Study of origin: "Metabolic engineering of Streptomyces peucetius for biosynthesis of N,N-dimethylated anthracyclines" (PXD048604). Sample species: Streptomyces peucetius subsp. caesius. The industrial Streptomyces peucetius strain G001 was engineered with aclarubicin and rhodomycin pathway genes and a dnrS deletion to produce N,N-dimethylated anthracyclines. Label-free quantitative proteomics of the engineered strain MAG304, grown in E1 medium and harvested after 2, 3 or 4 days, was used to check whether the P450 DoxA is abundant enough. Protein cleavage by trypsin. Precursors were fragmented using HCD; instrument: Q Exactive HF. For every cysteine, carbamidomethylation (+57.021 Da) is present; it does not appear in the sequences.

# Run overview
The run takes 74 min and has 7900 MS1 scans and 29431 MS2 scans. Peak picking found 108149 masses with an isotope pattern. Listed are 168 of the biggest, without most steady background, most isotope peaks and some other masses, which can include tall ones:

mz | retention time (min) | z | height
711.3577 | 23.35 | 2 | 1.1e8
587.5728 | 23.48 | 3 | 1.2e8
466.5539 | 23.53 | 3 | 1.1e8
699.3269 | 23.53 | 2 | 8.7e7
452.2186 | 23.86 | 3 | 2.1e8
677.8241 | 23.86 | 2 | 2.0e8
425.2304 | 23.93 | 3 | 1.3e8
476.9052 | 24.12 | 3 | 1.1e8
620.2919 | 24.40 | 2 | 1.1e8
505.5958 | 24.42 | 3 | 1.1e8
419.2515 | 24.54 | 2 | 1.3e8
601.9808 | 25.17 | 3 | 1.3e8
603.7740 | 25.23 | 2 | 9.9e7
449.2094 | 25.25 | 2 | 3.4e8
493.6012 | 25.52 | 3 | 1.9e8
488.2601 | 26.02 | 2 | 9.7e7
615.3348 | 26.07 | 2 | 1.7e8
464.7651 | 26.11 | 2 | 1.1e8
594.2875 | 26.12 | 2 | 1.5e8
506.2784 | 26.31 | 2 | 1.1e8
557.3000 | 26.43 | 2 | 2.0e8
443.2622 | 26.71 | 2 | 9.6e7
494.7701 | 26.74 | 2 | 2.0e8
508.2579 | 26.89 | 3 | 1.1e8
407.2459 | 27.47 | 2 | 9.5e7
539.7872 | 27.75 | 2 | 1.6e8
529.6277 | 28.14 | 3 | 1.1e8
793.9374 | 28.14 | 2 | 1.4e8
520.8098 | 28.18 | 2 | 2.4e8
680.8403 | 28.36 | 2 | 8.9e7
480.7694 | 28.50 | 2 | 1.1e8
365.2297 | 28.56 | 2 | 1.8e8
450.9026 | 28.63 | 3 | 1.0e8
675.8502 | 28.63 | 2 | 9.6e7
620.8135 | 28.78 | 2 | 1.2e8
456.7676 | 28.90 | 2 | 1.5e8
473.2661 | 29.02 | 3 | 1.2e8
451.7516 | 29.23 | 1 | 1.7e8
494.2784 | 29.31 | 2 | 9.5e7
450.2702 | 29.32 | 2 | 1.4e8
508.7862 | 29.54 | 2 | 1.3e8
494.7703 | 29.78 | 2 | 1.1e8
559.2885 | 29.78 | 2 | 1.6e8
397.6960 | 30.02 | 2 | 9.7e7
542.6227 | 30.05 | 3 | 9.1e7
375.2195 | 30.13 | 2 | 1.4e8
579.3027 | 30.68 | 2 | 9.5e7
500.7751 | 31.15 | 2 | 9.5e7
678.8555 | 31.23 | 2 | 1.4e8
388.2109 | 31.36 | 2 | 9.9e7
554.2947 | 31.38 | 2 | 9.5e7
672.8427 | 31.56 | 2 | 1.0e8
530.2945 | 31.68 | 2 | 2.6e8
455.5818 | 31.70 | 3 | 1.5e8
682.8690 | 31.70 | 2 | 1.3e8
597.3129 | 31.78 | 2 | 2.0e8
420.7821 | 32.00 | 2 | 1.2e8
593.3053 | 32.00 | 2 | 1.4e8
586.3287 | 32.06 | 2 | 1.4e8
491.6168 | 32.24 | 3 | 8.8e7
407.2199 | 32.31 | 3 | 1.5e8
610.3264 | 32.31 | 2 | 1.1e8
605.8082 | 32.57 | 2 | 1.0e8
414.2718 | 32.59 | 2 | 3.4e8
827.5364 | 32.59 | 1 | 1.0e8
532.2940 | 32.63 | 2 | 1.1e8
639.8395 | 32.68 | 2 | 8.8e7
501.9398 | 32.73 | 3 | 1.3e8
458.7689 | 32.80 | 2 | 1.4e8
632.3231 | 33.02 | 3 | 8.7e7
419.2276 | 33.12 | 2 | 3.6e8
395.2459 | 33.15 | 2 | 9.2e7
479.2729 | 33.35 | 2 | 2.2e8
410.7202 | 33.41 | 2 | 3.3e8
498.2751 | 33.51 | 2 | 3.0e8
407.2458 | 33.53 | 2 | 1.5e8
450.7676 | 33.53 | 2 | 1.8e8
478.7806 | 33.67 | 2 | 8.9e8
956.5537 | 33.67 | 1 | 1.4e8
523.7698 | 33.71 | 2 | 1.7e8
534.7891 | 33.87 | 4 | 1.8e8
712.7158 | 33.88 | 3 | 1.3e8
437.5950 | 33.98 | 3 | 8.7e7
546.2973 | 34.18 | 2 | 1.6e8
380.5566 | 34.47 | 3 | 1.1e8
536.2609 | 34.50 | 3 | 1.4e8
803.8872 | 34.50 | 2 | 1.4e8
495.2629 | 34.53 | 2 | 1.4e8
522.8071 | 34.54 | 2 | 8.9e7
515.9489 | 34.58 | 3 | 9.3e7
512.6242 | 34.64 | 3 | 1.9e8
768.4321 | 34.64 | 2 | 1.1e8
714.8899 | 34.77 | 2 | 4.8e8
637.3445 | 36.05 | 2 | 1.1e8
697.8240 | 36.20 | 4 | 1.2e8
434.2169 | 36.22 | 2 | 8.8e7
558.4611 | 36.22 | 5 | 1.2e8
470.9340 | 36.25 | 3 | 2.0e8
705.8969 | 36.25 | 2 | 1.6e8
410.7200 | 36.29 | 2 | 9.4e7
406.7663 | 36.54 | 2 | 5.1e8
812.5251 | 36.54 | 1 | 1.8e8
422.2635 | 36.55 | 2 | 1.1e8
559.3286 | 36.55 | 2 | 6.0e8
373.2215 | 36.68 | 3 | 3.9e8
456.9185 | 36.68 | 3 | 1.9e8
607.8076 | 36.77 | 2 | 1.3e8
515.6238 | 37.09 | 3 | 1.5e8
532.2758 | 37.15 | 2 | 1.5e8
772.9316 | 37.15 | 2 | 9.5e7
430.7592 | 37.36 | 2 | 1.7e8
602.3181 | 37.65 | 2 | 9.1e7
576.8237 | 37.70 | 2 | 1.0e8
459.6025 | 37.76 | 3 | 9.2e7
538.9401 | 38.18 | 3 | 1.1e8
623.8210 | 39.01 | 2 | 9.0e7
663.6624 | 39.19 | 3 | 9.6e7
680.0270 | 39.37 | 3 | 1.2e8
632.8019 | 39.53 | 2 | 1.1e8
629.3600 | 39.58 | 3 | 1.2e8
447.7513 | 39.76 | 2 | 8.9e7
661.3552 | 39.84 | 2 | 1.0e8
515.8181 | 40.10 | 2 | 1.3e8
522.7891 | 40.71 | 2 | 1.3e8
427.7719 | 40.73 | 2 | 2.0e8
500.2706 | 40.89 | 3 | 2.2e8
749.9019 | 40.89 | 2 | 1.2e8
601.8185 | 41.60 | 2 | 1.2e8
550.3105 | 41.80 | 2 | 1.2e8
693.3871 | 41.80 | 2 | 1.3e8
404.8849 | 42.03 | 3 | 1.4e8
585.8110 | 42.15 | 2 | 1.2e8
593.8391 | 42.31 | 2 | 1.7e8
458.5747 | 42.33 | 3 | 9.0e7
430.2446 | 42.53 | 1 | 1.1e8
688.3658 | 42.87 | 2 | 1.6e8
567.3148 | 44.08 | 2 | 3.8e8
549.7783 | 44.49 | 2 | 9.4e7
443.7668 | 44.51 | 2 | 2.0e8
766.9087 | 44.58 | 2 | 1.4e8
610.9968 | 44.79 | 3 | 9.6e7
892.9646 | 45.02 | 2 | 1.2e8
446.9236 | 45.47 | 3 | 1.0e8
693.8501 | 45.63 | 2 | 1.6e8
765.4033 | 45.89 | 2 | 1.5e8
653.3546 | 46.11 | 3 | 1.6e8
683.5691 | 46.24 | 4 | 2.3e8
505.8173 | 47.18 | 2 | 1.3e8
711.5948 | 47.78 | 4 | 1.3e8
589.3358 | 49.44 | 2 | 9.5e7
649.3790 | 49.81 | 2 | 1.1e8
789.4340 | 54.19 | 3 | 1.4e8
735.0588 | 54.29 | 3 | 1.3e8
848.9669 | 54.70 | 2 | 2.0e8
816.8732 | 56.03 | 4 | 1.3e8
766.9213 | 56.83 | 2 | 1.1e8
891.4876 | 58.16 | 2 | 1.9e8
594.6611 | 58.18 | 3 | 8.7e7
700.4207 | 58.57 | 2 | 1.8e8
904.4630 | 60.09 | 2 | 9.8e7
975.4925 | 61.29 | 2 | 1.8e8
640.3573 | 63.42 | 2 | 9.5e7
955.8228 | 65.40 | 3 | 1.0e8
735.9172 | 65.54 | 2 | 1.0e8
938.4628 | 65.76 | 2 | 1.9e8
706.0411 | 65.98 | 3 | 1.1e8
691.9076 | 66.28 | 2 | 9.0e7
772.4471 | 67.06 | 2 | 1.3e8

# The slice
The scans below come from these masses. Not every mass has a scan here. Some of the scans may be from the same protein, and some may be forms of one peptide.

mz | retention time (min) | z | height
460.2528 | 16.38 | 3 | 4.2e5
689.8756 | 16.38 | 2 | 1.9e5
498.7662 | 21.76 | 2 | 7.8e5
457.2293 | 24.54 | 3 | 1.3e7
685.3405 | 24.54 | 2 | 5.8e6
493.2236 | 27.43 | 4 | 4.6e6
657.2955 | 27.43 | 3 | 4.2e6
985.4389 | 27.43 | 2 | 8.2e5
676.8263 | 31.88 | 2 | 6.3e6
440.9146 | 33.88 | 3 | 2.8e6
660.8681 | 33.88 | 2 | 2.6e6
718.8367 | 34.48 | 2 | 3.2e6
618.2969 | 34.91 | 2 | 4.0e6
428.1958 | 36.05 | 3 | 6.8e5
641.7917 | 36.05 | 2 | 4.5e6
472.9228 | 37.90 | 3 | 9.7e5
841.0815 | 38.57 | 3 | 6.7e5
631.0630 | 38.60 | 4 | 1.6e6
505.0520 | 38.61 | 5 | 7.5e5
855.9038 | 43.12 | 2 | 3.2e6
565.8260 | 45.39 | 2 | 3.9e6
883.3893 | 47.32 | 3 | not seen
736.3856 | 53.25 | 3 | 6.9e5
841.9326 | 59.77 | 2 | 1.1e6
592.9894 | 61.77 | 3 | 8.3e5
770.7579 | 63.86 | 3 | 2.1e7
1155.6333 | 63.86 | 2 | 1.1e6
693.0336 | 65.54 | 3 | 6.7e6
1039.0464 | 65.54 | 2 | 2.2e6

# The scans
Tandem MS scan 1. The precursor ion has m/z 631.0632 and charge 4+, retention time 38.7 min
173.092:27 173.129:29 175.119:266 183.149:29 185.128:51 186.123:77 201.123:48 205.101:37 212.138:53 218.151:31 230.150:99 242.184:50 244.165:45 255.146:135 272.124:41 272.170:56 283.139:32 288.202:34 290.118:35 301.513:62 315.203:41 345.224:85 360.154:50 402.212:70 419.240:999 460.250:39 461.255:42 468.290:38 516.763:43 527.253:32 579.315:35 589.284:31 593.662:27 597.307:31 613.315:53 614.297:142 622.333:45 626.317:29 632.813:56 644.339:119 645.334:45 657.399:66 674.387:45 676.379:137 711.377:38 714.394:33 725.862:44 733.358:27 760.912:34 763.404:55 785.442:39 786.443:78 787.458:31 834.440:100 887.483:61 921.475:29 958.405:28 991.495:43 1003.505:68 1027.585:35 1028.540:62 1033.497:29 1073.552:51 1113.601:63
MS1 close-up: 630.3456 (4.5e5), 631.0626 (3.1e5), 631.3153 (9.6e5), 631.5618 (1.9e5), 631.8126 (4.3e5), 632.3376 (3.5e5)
Peaks accounted for: 175.119 y_1, 186.123 b_2, 283.139 b_3-H2O, 527.253 b_11-H2O^2, 579.315 y_5, 676.379 y_6, 725.862 y_13^2, 763.404 y_7, 834.440 y_8, 958.405 b_10, 1028.540 y_10
Top hit: GKDDGKGGDQIFFQGHASPGIYAR
Probability: 90%
Next best: n/a

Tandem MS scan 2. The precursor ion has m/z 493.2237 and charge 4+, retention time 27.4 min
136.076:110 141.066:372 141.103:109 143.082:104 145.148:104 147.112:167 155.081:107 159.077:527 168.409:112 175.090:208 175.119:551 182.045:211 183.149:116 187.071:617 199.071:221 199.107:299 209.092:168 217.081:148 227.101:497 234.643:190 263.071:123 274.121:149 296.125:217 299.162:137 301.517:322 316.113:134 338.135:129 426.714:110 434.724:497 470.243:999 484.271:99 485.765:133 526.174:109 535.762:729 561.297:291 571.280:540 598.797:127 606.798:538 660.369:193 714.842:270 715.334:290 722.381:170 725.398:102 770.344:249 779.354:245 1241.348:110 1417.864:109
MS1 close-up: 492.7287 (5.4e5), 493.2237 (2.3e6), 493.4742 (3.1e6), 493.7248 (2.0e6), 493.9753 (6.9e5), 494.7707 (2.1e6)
Peaks accounted for: 143.082 int AA, 159.077 a_2, 175.119 y_1, 187.071 b_2, 199.071 int ES-H2O, 199.107 int EP-CO, 209.092 int EP-H2O, 217.081 int ES, 227.101 int EP, 234.643 y_3^2, 274.121 int AAM, 299.162 y_4^2, 316.113 b_3, 434.724 y_7^2, 470.243 y_8^2, 535.762 y_9^2, 571.280 y_10^2, 606.798 y_11^2, 714.842 y_13^2, 770.344 y_14-H2O^2, 779.354 y_14^2
Top hit: GEEPESEAAMAAAEEHRR
Probability: 99%
Next best: n/a

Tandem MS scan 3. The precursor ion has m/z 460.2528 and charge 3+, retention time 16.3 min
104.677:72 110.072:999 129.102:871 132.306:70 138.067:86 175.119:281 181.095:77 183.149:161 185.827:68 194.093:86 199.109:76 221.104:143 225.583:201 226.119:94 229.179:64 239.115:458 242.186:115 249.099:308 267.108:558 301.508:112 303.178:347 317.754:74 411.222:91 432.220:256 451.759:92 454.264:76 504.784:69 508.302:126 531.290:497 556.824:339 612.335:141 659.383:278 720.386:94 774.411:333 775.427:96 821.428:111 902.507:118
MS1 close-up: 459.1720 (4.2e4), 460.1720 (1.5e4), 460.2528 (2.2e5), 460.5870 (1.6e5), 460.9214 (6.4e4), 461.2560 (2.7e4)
Peaks accounted for: 110.072 imm H, 175.119 y_1, 239.115 a_2, 242.186 int LK, 249.099 b_2-H2O, 267.108 b_2, 303.178 y_2, 432.220 y_3, 451.759 y_7^2, 454.264 int PLKD, 508.302 y_8^2, 531.290 y_4, 556.824 y_9^2, 612.335 y_10-H2O^2, 659.383 y_5, 774.411 y_6, 902.507 y_7
Top hit: HEPLKDKVEQR
Probability: 99%
Next best: n/a

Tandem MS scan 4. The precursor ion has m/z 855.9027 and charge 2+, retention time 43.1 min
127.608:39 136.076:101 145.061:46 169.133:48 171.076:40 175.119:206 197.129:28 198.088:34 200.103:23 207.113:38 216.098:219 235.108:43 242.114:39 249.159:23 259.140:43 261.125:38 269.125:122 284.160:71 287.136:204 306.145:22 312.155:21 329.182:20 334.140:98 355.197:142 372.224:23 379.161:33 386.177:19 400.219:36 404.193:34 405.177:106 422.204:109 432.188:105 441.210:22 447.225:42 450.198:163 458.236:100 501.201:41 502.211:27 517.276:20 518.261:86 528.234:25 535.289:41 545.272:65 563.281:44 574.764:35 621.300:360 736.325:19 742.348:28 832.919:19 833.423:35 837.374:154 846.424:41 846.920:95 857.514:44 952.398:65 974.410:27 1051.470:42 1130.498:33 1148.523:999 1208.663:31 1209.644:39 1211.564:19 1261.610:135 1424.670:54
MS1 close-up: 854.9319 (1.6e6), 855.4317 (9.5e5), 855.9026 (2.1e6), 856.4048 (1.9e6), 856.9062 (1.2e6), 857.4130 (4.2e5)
Peaks accounted for: 136.076 imm Y, 145.061 b_2, 169.133 int PV-CO, 175.119 y_1, 197.129 int PV, 198.088 b_3-H2O, 200.103 int GAA, 207.113 int AY-CO, 216.098 b_3, 235.108 int AY, 259.140 a_4, 261.125 int YP, 269.125 b_4-H2O, 287.136 b_4, 306.145 int AAY, 312.155 int PVD, 422.204 a_5, 432.188 b_5-H2O, 441.210 y_4-NH3, 450.198 b_5, 458.236 y_4, 528.234 int PVDTD, 535.289 a_6, 545.272 b_6-H2O, 563.281 b_6, 574.764 y_10^2, 621.300 y_5, 736.325 y_6, 837.374 y_7, 952.398 y_8, 1051.470 y_9, 1148.523 y_10, 1261.610 y_11, 1424.670 y_12
Top hit: SGAAYLPVDTDYPADR
Probability: 99%
Next best: n/a

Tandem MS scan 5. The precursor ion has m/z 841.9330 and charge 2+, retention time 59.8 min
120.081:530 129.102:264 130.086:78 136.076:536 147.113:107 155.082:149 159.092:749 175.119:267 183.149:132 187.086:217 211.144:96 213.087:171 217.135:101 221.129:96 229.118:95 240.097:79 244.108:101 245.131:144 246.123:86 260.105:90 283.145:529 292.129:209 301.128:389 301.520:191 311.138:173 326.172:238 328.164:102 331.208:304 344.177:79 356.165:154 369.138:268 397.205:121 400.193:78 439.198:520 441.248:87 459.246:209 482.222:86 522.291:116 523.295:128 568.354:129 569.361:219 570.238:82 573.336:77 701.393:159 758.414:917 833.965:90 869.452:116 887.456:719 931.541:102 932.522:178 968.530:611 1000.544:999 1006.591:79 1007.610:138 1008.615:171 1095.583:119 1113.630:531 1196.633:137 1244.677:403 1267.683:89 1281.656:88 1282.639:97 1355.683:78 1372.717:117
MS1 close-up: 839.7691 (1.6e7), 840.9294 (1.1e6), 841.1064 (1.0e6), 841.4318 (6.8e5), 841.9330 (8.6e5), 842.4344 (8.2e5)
Peaks accounted for: 120.081 imm F, 136.076 imm Y, 175.119 y_1, 217.135 int ML-CO, 245.131 int ML, 260.105 int QM, 283.145 a_2, 292.129 int YQ, 311.138 b_2, 331.208 y_3, 439.198 b_3, 570.238 b_4, 573.336 y_5, 701.393 y_7, 758.414 y_8, 869.452 y_9-H2O, 887.456 y_9, 1000.544 y_10, 1113.630 y_11, 1244.677 y_12, 1355.683 y_13-NH3, 1372.717 y_13
Top hit: FYQMLLEGGALEGVR
Probability: 99%
Next best: n/a

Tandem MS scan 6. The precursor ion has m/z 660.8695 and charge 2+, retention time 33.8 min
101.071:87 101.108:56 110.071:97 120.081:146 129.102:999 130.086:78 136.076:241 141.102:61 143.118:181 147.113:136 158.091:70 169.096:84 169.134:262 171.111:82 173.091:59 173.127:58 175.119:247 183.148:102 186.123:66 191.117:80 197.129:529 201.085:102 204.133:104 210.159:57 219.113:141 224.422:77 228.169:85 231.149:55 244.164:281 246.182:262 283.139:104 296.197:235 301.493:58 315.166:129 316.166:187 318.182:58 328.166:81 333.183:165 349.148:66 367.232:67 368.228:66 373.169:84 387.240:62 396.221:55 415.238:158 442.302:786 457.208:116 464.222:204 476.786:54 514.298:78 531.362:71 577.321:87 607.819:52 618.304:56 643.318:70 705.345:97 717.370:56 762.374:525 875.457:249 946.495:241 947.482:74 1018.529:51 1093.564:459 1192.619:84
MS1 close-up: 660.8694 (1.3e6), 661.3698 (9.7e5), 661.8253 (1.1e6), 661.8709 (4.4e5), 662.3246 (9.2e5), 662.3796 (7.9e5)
Peaks accounted for: 101.108 a_1, 120.081 imm F, 158.091 y_1-NH3, 175.119 y_1, 210.159 b_2-H2O, 228.169 b_2, 315.166 int LGGS, 316.166 y_3-NH3, 318.182 int VFA, 333.183 y_3, 373.169 int GSVE, 705.345 y_7, 762.374 y_8, 875.457 y_9, 946.495 y_10, 1093.564 y_11, 1192.619 y_12
Top hit: KVFALGGSVEASR
Probability: 99%
Next best: n/a

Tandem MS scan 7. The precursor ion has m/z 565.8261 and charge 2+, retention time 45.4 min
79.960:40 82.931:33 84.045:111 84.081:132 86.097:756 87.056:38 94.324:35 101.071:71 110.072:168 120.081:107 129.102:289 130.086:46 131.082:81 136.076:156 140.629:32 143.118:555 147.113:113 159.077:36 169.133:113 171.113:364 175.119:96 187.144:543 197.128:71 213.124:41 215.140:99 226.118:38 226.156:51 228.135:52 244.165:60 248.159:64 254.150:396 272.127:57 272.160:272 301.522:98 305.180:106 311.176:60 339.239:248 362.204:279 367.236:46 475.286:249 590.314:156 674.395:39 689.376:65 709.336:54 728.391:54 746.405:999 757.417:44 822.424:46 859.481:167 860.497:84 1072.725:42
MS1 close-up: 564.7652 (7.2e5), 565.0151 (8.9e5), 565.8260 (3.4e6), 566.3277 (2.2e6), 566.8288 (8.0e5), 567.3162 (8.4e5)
Peaks accounted for: 84.081 imm K-NH3, 86.097 imm L/I, 129.102 y_1-H2O, 130.086 y_1-NH3, 131.082 int GT-CO, 143.118 a_2, 147.113 y_1, 159.077 int GT, 171.113 b_2, 187.144 int LT-CO, 197.128 int LT-H2O, 215.140 int LT, 228.135 int IGG, 244.165 a_3, 248.159 y_2, 254.150 b_3-H2O, 272.160 b_3, 305.180 y_3, 362.204 y_4, 367.236 b_4-H2O, 475.286 y_5, 590.314 y_6, 689.376 y_7, 728.391 y_8-H2O, 746.405 y_8, 859.481 y_9
Top hit: GLTIGVDIGGTK
Probability: 99%
Next best: n/a

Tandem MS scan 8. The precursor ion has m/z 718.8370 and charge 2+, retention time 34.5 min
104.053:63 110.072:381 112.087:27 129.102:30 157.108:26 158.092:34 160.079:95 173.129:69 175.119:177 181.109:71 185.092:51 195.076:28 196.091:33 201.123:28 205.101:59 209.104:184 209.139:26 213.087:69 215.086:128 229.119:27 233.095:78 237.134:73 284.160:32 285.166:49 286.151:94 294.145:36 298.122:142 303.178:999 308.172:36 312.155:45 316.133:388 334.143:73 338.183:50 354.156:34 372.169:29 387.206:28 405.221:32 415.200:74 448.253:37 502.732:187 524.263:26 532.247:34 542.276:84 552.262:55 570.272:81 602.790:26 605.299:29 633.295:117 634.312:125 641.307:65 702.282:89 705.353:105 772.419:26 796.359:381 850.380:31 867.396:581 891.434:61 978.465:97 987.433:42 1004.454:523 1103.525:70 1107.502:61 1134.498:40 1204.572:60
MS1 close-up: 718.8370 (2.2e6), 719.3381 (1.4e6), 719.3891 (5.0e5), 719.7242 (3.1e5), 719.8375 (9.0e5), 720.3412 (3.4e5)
Peaks accounted for: 112.087 imm R-NH3, 157.108 y_1-H2O, 158.092 y_1-NH3, 175.119 y_1, 213.087 b_2-H2O, 312.155 b_3-H2O, 448.253 y_4, 634.312 y_6, 705.353 y_7, 891.434 y_8, 978.465 y_9, 1107.502 y_10
Top hit: ETVESWAGETATR
Probability: 90%
Next best: n/a

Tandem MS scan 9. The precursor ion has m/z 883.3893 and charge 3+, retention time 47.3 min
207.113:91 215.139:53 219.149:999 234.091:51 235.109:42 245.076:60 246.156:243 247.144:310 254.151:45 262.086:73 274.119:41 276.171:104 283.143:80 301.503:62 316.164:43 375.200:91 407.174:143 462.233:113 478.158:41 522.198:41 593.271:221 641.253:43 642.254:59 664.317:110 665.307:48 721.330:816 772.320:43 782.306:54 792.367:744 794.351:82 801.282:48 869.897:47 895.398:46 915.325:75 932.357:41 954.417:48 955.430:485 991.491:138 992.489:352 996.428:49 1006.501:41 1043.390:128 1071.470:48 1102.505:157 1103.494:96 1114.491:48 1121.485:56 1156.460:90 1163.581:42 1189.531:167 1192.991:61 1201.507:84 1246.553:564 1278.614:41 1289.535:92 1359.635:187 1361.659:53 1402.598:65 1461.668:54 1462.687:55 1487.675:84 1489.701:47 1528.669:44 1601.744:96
Peaks accounted for: 207.113 int SF-CO, 219.149 a_2, 234.091 int CT-CO, 235.109 int SF, 246.156 y_2, 247.144 b_2, 262.086 int CT, 375.200 y_3, 407.174 b_3, 462.233 y_4, 478.158 int CTTD, 593.271 y_5, 664.317 y_6, 721.330 y_7, 792.367 y_8, 869.897 y_16^2, 954.417 y_18-NH3^2, 955.430 y_9, 1102.505 y_10, 1121.485 y_21^2, 1189.531 y_11, 1192.991 b_22-H2O^2, 1201.507 y_22^2, 1246.553 y_12, 1289.535 b_11, 1359.635 y_13, 1402.598 b_12, 1487.675 y_14, 1528.669 b_14-H2O, 1601.744 y_15
Top hit: FVCTTDADHNQIGSFYAGAMSEAR
Probability: 99%
Next best: n/a

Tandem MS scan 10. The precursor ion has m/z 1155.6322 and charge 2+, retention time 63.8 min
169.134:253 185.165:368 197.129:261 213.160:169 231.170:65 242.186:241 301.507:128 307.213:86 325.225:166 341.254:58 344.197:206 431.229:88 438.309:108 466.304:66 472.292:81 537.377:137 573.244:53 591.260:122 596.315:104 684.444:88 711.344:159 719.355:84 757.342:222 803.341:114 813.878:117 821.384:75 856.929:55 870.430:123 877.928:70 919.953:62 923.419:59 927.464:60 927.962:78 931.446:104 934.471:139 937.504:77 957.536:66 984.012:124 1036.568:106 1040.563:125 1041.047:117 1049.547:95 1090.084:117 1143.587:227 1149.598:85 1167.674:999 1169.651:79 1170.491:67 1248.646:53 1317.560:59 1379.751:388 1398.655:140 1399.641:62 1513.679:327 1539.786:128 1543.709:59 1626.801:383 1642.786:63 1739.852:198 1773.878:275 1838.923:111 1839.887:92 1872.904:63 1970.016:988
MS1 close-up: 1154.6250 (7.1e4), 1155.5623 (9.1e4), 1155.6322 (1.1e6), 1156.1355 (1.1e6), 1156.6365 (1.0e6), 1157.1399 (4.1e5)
Peaks accounted for: 169.134 int PV-CO, 185.165 a_2, 197.129 int PV, 213.160 b_2, 231.170 y_2, 242.186 int LK, 325.225 int KPV, 341.254 b_3, 344.197 int PVF, 431.229 int PVFS, 438.309 b_4, 472.292 int KPVF, 537.377 b_5, 591.260 int PVFSC, 596.315 int PIRGGD, 684.444 b_6, 927.464 b_17^2, 927.962 b_17^2 13C, 957.536 y_9, 984.012 b_18^2, 1041.047 y_19-NH3^2, 1049.547 y_19^2, 1090.084 b_20^2, 1143.587 b_10, 1167.674 y_11, 1379.751 y_13, 1539.786 y_14, 1626.801 y_15, 1773.878 y_16, 1970.016 y_18
Top hit: VLKPVFSCPDPIRGGDDILVL
Probability: 99%
Next best: n/a

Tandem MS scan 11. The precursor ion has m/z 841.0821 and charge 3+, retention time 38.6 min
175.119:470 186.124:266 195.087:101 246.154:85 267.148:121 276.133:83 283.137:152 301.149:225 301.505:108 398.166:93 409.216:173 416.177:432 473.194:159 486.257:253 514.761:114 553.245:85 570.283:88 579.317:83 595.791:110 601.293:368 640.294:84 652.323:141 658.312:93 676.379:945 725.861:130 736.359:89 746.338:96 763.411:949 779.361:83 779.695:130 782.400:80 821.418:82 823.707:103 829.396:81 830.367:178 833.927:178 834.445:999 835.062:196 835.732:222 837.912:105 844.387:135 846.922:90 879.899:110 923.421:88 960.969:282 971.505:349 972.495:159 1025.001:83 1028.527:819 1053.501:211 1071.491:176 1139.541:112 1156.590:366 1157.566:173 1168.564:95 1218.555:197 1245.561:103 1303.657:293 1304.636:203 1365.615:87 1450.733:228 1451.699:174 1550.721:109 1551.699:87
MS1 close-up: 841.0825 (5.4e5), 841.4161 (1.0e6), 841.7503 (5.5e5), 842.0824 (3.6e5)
The same neutral mass as scan 1, at another charge and at about the same time. The peaks in common include that scan's b_2, y_1, y_5, y_6, y_7, y_8, y_10 and y_13^2.
Peaks accounted for: 175.119 y_1, 186.124 b_2, 195.087 int GH, 246.154 y_2, 276.133 int FQ, 283.137 b_3-H2O, 301.149 b_3, 398.166 b_4-H2O, 409.216 y_3, 416.177 b_4, 473.194 b_5, 486.257 y_9^2, 514.761 y_10^2, 570.283 y_11-NH3^2, 579.317 y_5, 601.293 b_6, 640.294 b_7-H2O, 652.323 y_12^2, 658.312 b_7, 676.379 y_6, 725.861 y_13^2, 763.411 y_7, 782.400 y_14^2, 830.367 b_9, 834.445 y_8, 835.062 p-H2O^3, 837.912 y_15-NH3^2, 844.387 b_16^2, 879.899 b_17^2, 923.421 b_18^2, 960.969 y_18^2, 971.505 y_9, 1025.001 y_19^2, 1028.527 y_10, 1053.501 b_11-H2O, 1071.491 b_11, 1139.541 y_11-NH3, 1156.590 y_11, 1168.564 y_22^2, 1218.555 b_12, 1303.657 y_12, 1450.733 y_13, 1550.721 b_15
Top hit: GKDDGKGGDQIFFQGHASPGIYAR
Probability: 99%
Next best: n/a

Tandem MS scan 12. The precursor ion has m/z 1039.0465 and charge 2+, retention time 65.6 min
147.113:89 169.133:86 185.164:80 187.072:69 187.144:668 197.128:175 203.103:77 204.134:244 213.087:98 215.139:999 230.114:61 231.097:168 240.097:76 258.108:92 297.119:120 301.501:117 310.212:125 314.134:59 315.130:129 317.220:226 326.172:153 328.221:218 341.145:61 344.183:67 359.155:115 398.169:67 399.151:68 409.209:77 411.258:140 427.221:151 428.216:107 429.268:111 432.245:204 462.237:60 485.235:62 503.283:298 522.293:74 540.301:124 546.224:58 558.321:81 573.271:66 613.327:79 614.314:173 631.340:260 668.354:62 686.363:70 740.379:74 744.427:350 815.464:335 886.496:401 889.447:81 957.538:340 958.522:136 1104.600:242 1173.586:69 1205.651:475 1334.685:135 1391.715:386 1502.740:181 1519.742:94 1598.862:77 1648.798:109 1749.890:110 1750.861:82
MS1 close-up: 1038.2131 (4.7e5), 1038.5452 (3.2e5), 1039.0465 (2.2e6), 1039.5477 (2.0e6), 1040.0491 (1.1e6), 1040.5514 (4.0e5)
Peaks accounted for: 147.113 y_1, 187.072 int GE, 187.144 a_2, 197.128 b_2-H2O, 203.103 int TE-CO, 204.134 y_2, 213.087 int TE-H2O, 215.139 b_2, 230.114 int EQ-CO, 231.097 int TE, 240.097 int EQ-H2O, 258.108 int EQ, 297.119 int EQG-H2O, 310.212 b_3-H2O, 315.130 int EQG, 317.220 y_3, 326.172 int LTE-H2O, 328.221 b_3, 341.145 int TEQ-H2O, 344.183 int LTE, 359.155 int TEQ, 411.258 b_4-H2O, 428.216 int LQAD, 429.268 b_4, 432.245 y_4, 503.283 y_5, 540.301 b_5-H2O, 558.321 b_5, 613.327 y_6-H2O, 614.314 y_6-NH3, 631.340 y_6, 668.354 b_6-H2O, 686.363 b_6, 744.427 y_7, 815.464 y_8, 886.496 y_9, 957.538 y_10, 1104.600 y_11, 1173.586 b_11-H2O, 1205.651 y_12, 1334.685 y_13, 1391.715 y_14, 1502.740 y_15-NH3, 1648.798 y_16, 1749.890 y_17
Top hit: TLLTEQGETFAAALQADLGK
Probability: 99%
Next best: n/a

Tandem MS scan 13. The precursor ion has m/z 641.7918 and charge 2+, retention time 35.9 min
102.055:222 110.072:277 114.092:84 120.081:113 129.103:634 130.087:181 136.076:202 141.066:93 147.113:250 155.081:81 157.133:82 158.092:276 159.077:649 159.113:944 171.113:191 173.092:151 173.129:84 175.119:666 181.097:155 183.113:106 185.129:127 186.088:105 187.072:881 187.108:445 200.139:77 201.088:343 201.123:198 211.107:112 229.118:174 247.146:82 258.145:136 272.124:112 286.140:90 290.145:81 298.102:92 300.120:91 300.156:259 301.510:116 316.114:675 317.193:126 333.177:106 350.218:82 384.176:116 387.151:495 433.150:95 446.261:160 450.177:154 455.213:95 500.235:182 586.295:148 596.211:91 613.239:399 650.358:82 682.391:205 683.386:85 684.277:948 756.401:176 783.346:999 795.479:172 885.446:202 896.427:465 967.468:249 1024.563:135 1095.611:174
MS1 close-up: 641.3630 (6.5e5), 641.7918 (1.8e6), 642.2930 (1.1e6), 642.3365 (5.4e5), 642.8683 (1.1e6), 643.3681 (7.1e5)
Peaks accounted for: 102.055 imm E, 136.076 imm Y, 157.133 int AL-CO, 158.092 y_1-NH3, 159.077 a_2, 171.113 int VA, 173.092 int AE-CO, 175.119 y_1, 185.129 int AL, 187.072 b_2, 201.088 int AE, 272.124 int AEA, 290.145 y_2, 298.102 b_3-H2O, 316.114 b_3, 387.151 b_4, 433.150 y_3-NH3, 450.177 y_3, 500.235 b_5, 596.211 y_4-NH3, 613.239 y_4, 684.277 y_5, 783.346 y_6, 896.427 y_7, 967.468 y_8
Top hit: DAEALVAYCDR
Probability: 99%
Next best: n/a

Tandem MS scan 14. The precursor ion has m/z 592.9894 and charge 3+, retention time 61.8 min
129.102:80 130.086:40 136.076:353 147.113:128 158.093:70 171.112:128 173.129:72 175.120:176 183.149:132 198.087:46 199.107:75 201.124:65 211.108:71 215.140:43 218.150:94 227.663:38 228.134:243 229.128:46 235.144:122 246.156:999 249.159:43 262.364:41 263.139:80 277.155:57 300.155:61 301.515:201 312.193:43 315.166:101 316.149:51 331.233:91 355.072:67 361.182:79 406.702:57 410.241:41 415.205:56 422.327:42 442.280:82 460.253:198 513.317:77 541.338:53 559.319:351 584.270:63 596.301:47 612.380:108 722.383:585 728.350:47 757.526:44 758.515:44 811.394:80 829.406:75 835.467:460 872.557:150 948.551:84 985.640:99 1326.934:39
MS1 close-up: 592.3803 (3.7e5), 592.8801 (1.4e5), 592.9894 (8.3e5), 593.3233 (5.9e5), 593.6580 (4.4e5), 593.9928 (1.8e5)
Peaks accounted for: 136.076 imm Y, 158.093 y_1-NH3, 173.129 int SL-CO, 175.120 y_1, 201.124 int SL, 211.108 b_2-NH3, 215.140 int TL, 228.134 b_2, 229.128 y_2-NH3, 235.144 int YV-CO, 246.156 y_2, 249.159 int LY-CO, 263.139 int YV, 277.155 int LY, 300.155 int LDA, 315.166 b_3, 316.149 int SLD, 361.182 y_3, 410.241 b_4-H2O, 460.253 y_4, 559.319 y_5, 596.301 b_6-H2O, 722.383 y_6, 728.350 b_7, 811.394 b_8-H2O, 829.406 b_8, 835.467 y_7, 948.551 y_8
Top hit: VQSLDANTLLYVVDAR
Probability: 99%
Next best: n/a

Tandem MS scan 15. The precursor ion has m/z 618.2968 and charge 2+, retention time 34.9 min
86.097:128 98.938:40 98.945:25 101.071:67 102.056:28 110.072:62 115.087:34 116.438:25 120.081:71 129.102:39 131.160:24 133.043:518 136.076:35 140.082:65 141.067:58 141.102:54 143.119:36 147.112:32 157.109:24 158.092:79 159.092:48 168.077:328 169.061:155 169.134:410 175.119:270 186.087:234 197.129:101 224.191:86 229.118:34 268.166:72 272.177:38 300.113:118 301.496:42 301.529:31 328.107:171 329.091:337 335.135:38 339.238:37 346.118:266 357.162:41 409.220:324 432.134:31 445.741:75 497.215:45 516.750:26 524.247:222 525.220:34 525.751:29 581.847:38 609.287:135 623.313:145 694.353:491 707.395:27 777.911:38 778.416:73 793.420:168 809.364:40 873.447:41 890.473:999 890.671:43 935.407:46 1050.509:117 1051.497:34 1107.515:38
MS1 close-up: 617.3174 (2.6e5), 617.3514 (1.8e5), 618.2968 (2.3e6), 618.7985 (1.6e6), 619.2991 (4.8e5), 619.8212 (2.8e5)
Peaks accounted for: 101.071 a_1, 120.081 imm F, 133.043 imm C(cam), 157.109 y_1-H2O, 158.092 a_2, 168.077 b_2-H2O, 169.061 b_2-NH3, 169.134 int PV-CO, 175.119 y_1, 186.087 b_2, 197.129 int PV, 268.166 int PVA, 328.107 b_3-H2O, 329.091 b_3-NH3, 346.118 b_3, 357.162 int CPV, 409.220 y_3, 445.741 y_8^2, 516.750 y_9-H2O^2, 524.247 y_4, 525.751 y_9^2, 609.287 p-H2O^2, 623.313 y_5, 694.353 y_6, 793.420 y_7, 809.364 b_8-H2O, 873.447 y_8-NH3, 890.473 y_8, 1050.509 y_9
Top hit: QGCPVAVDSFR
Probability: 99%
Next best: n/a

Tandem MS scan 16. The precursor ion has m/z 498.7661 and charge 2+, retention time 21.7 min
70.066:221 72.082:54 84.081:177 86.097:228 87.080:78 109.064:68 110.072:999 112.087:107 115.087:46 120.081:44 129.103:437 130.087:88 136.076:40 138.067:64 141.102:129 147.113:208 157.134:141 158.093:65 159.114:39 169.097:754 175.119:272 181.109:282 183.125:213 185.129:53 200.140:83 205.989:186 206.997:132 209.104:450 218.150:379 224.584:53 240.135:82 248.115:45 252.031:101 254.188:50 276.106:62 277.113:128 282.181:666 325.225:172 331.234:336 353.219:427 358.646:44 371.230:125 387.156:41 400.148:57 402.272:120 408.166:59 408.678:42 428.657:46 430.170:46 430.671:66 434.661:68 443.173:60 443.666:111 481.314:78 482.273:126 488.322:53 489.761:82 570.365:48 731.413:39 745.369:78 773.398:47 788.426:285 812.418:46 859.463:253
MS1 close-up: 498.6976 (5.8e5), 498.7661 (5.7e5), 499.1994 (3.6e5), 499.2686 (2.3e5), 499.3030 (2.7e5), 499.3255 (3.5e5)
Peaks accounted for: 86.097 imm L/I, 110.072 imm H, 112.087 imm R-NH3, 158.093 y_1-NH3, 175.119 y_1, 181.109 a_2, 209.104 b_2, 248.115 b_3-H2O, 488.322 y_4, 489.761 p-H2O^2, 731.413 y_6, 788.426 y_7, 859.463 y_8
Top hit: HAGNEILSR
Probability: 99%
Next best: n/a

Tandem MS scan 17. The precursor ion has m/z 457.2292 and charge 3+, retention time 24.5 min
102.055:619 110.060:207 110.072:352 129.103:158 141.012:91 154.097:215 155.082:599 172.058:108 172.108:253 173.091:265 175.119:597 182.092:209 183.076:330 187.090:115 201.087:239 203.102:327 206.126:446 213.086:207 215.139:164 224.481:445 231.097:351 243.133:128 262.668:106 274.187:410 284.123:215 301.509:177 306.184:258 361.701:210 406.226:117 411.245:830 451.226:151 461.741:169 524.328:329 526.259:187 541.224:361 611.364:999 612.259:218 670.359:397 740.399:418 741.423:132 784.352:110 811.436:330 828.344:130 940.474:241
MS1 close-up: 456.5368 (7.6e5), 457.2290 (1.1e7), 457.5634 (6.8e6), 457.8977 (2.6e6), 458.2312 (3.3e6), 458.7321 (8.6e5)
Peaks accounted for: 102.055 imm E, 110.072 imm H, 155.082 int AT-H2O, 172.108 a_2, 173.091 int AT, 175.119 y_1, 182.092 b_2-H2O, 183.076 b_2-NH3, 201.087 int EA, 203.102 int TE-CO, 206.126 y_3^2, 213.086 int TE-H2O, 231.097 int TE, 262.668 y_4^2, 274.187 y_2, 284.123 b_3-NH3, 306.184 y_5^2, 361.701 y_6-H2O^2, 406.226 y_7^2, 411.245 y_3, 451.226 p-H2O^3, 461.741 y_8-H2O^2, 524.328 y_4, 526.259 y_9-H2O^2, 541.224 b_5-H2O, 611.364 y_5, 612.259 b_6-H2O, 740.399 y_6, 811.436 y_7, 828.344 b_8-H2O, 940.474 y_8
Top hit: QATEEAESLHVR
Probability: 99%
Next best: n/a

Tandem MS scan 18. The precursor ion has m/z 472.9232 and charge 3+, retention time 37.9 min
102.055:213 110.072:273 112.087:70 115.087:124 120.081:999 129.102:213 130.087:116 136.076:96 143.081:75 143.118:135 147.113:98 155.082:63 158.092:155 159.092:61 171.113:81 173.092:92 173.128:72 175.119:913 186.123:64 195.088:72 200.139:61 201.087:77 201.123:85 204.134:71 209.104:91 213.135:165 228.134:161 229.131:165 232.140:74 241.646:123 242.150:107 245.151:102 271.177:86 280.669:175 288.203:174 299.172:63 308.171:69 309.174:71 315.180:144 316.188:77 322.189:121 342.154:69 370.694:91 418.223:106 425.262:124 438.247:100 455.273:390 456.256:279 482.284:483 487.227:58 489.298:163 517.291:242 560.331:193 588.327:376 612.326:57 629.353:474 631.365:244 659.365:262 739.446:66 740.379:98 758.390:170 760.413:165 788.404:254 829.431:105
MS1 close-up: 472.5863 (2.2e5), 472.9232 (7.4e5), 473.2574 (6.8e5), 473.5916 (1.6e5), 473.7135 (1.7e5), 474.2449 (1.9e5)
Peaks accounted for: 102.055 imm E, 110.072 imm H, 112.087 imm R-NH3, 115.087 int AA-CO, 120.081 imm F, 143.081 int AA, 143.118 int VA-CO, 158.092 y_1-NH3, 171.113 int VA, 173.092 int AE-CO, 175.119 y_1, 195.088 int GH, 201.087 int AE, 213.135 y_3^2, 228.134 int GVA, 241.646 y_4^2, 242.150 int VAA, 271.177 y_2-NH3, 288.203 y_2, 299.172 int GVAA, 308.171 int GHI, 315.180 y_5^2, 342.154 int FGH, 370.694 y_6-H2O^2, 418.223 b_4, 425.262 y_3, 482.284 y_4, 517.291 b_5, 560.331 a_6, 588.327 b_6, 612.326 y_5-NH3, 629.353 y_5, 631.365 a_7, 659.365 b_7, 740.379 y_6-H2O, 758.390 y_6, 760.413 a_8, 788.404 b_8, 829.431 y_7
Top hit: GRFGVAAEFGHIR
Probability: 99%
Next best: n/a

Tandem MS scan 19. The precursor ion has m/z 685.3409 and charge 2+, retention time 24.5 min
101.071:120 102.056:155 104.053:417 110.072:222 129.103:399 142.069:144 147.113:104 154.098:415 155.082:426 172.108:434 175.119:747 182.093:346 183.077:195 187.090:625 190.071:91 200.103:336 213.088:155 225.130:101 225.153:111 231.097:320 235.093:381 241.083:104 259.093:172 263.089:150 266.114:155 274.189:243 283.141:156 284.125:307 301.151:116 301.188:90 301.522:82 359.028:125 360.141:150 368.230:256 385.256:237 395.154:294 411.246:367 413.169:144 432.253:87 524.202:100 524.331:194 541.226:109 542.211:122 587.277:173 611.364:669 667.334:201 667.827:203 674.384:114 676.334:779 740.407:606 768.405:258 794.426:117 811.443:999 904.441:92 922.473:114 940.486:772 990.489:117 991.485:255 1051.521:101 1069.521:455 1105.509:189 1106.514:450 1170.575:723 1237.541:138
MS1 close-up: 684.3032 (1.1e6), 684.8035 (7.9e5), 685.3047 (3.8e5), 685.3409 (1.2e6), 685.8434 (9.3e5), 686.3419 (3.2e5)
Same neutral mass as scan 17, at another charge and at about the same time. Recurring here: scan 17's y_1, y_2, y_3, y_4, y_5, y_6, y_7 and y_8.
Peaks accounted for: 101.071 a_1, 102.056 imm E, 110.072 imm H, 172.108 a_2, 175.119 y_1, 182.093 b_2-H2O, 183.077 b_2-NH3, 200.103 b_2, 213.088 int TE-H2O, 231.097 int TE, 241.083 int EE-H2O, 259.093 int EE, 274.189 y_2, 283.141 b_3-H2O, 284.125 b_3-NH3, 301.151 b_3, 360.141 int TEE, 411.246 y_3, 413.169 b_4-NH3, 524.331 y_4, 541.226 b_5-H2O, 542.211 b_5-NH3, 611.364 y_5, 676.334 p-H2O^2, 740.407 y_6, 811.443 y_7, 922.473 y_8-H2O, 940.486 y_8, 1051.521 y_9-H2O, 1069.521 y_9, 1170.575 y_10
Top hit: QATEEAESLHVR
Probability: 99%
Next best: n/a

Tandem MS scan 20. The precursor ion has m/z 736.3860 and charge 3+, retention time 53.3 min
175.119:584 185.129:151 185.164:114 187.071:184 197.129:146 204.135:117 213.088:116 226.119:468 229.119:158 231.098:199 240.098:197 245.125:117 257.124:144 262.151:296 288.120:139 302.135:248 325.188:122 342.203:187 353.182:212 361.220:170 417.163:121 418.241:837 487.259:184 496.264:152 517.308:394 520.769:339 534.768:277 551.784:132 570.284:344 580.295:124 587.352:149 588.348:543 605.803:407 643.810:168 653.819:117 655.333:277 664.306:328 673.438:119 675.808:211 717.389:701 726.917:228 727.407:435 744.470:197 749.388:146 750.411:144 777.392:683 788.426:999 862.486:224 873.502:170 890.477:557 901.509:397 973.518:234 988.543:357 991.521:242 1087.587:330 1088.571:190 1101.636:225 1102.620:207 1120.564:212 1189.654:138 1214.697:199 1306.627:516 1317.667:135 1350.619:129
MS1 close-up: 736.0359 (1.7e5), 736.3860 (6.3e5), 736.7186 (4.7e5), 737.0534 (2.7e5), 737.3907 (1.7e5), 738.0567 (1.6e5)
Peaks accounted for: 175.119 y_1, 185.129 int LA, 187.071 int EG, 213.088 int TE-H2O, 231.098 int TE, 245.125 y_2-NH3, 262.151 y_2, 288.120 int TEG, 361.220 y_3, 417.163 int TEGE, 418.241 y_4, 487.259 b_9-H2O^2, 496.264 b_9^2, 517.308 y_5, 551.784 b_10-H2O^2, 580.295 b_11-H2O^2, 588.348 y_6, 653.819 b_12^2, 664.306 b_6, 717.389 y_7, 777.392 b_7, 788.426 y_8, 890.477 b_8, 901.509 y_9, 973.518 b_9-H2O, 991.521 b_9, 1120.564 b_10, 1306.627 b_12, 1317.667 y_13
Top hit: RYEGGTLLTEGELAEAVGVSR
Probability: 99%
Next best: n/a

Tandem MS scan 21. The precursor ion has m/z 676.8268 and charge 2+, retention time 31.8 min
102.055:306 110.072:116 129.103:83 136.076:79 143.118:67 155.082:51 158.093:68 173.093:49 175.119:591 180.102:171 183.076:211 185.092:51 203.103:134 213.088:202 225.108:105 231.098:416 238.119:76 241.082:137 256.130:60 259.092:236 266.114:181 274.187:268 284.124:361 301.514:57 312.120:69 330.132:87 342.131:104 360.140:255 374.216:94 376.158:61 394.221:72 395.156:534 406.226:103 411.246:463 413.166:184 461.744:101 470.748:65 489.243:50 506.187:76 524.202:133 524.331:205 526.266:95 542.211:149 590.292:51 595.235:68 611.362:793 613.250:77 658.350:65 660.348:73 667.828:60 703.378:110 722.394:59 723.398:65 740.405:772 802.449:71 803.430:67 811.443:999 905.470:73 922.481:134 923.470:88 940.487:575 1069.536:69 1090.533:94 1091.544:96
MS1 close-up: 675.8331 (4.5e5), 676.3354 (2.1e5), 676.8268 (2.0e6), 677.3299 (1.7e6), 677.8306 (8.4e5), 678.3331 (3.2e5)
Compared with scan 17, this peptide measures about 17.03 Da lighter. Shared peaks include scan 17's y_2, y_3, y_4, y_5, y_6, y_7, y_7^2 and y_8.
Peaks accounted for: 102.055 imm E, 110.072 imm H, 155.082 a_2, 158.093 y_1-NH3, 173.093 int AT, 175.119 y_1, 183.076 b_2, 203.103 int TE-CO, 213.088 int TE-H2O, 231.098 int TE, 241.082 int EE-H2O, 256.130 a_3, 259.092 int EE, 266.114 b_3-H2O, 274.187 y_2, 284.124 b_3, 312.120 int EEA-H2O, 330.132 int EEA, 342.131 int TEE-H2O, 360.140 int TEE, 394.221 y_3-NH3, 395.156 b_4-H2O, 406.226 y_7^2, 411.246 y_3, 413.166 b_4, 461.744 y_8-H2O^2, 470.748 y_8^2, 524.202 b_5-H2O, 524.331 y_4, 526.266 y_9-H2O^2, 542.211 b_5, 595.235 b_6-H2O, 611.362 y_5, 613.250 b_6, 667.828 p-H2O^2, 722.394 y_6-H2O, 740.405 y_6, 811.443 y_7, 922.481 y_8-H2O, 923.470 y_8-NH3, 940.487 y_8, 1069.536 y_9
Top hit: [-17.0265]-QATEEAESLHVR
Probability: 99%
Next best: n/a

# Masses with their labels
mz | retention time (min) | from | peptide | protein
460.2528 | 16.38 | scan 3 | HEPLKDKVEQR | Glucokinase (A0ABY6I3V7)
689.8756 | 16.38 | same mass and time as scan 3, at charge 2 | HEPLKDKVEQR | Glucokinase (A0ABY6I3V7)
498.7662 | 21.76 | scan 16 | HAGNEILSR | GntR family transcriptional regulator (A0ABY6I8M3)
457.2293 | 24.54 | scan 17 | QATEEAESLHVR | -
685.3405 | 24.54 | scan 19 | QATEEAESLHVR | -
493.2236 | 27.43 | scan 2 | GEEPESEAAMAAAEEHRR | -
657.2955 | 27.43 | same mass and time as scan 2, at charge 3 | GEEPESEAAMAAAEEHRR | -
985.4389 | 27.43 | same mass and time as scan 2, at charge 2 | GEEPESEAAMAAAEEHRR | -
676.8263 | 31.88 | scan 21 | [-17.0265]-QATEEAESLHVR | -
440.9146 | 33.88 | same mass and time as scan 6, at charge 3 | KVFALGGSVEASR | -
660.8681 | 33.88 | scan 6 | KVFALGGSVEASR | -
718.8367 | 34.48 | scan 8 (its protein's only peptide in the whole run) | ETVESWAGETATR | WYL domain-containing protein (A0ABY6I2K5) (rests on one peptide)
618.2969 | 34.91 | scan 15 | QGCPVAVDSFR | Glucokinase (A0ABY6I3V7)
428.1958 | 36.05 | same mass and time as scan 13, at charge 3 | DAEALVAYCDR | -
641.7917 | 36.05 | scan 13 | DAEALVAYCDR | -
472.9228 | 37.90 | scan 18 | GRFGVAAEFGHIR | Glucokinase (A0ABY6I3V7)
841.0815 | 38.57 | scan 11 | GKDDGKGGDQIFFQGHASPGIYAR | -
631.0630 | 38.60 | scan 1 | GKDDGKGGDQIFFQGHASPGIYAR | -
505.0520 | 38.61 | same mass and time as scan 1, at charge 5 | GKDDGKGGDQIFFQGHASPGIYAR | -
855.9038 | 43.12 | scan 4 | SGAAYLPVDTDYPADR | -
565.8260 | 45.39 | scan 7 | GLTIGVDIGGTK | Glucokinase (A0ABY6I3V7)
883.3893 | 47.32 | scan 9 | FVCTTDADHNQIGSFYAGAMSEAR | -
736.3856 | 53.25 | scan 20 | RYEGGTLLTEGELAEAVGVSR | GntR family transcriptional regulator (A0ABY6I8M3)
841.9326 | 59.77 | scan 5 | FYQMLLEGGALEGVR | -
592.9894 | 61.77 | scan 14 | VQSLDANTLLYVVDAR | -
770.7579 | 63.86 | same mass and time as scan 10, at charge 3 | VLKPVFSCPDPIRGGDDILVL | -
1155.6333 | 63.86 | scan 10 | VLKPVFSCPDPIRGGDDILVL | -
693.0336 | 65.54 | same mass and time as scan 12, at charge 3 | TLLTEQGETFAAALQADLGK | -
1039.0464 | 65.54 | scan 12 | TLLTEQGETFAAALQADLGK | -

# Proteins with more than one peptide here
- Scans 3, 7, 15 and 18: 4 peptides of Glucokinase (OGH68_09320, A0ABY6I3V7). These scans cover residues 2-13, 85-95, 147-159 and 224-234 of its 313 residues.
- Scans 16 and 20: 2 peptides of GntR family transcriptional regulator (OGH68_19000, A0ABY6I8M3). These scans cover residues 27-47 and 143-151 of its 217 residues.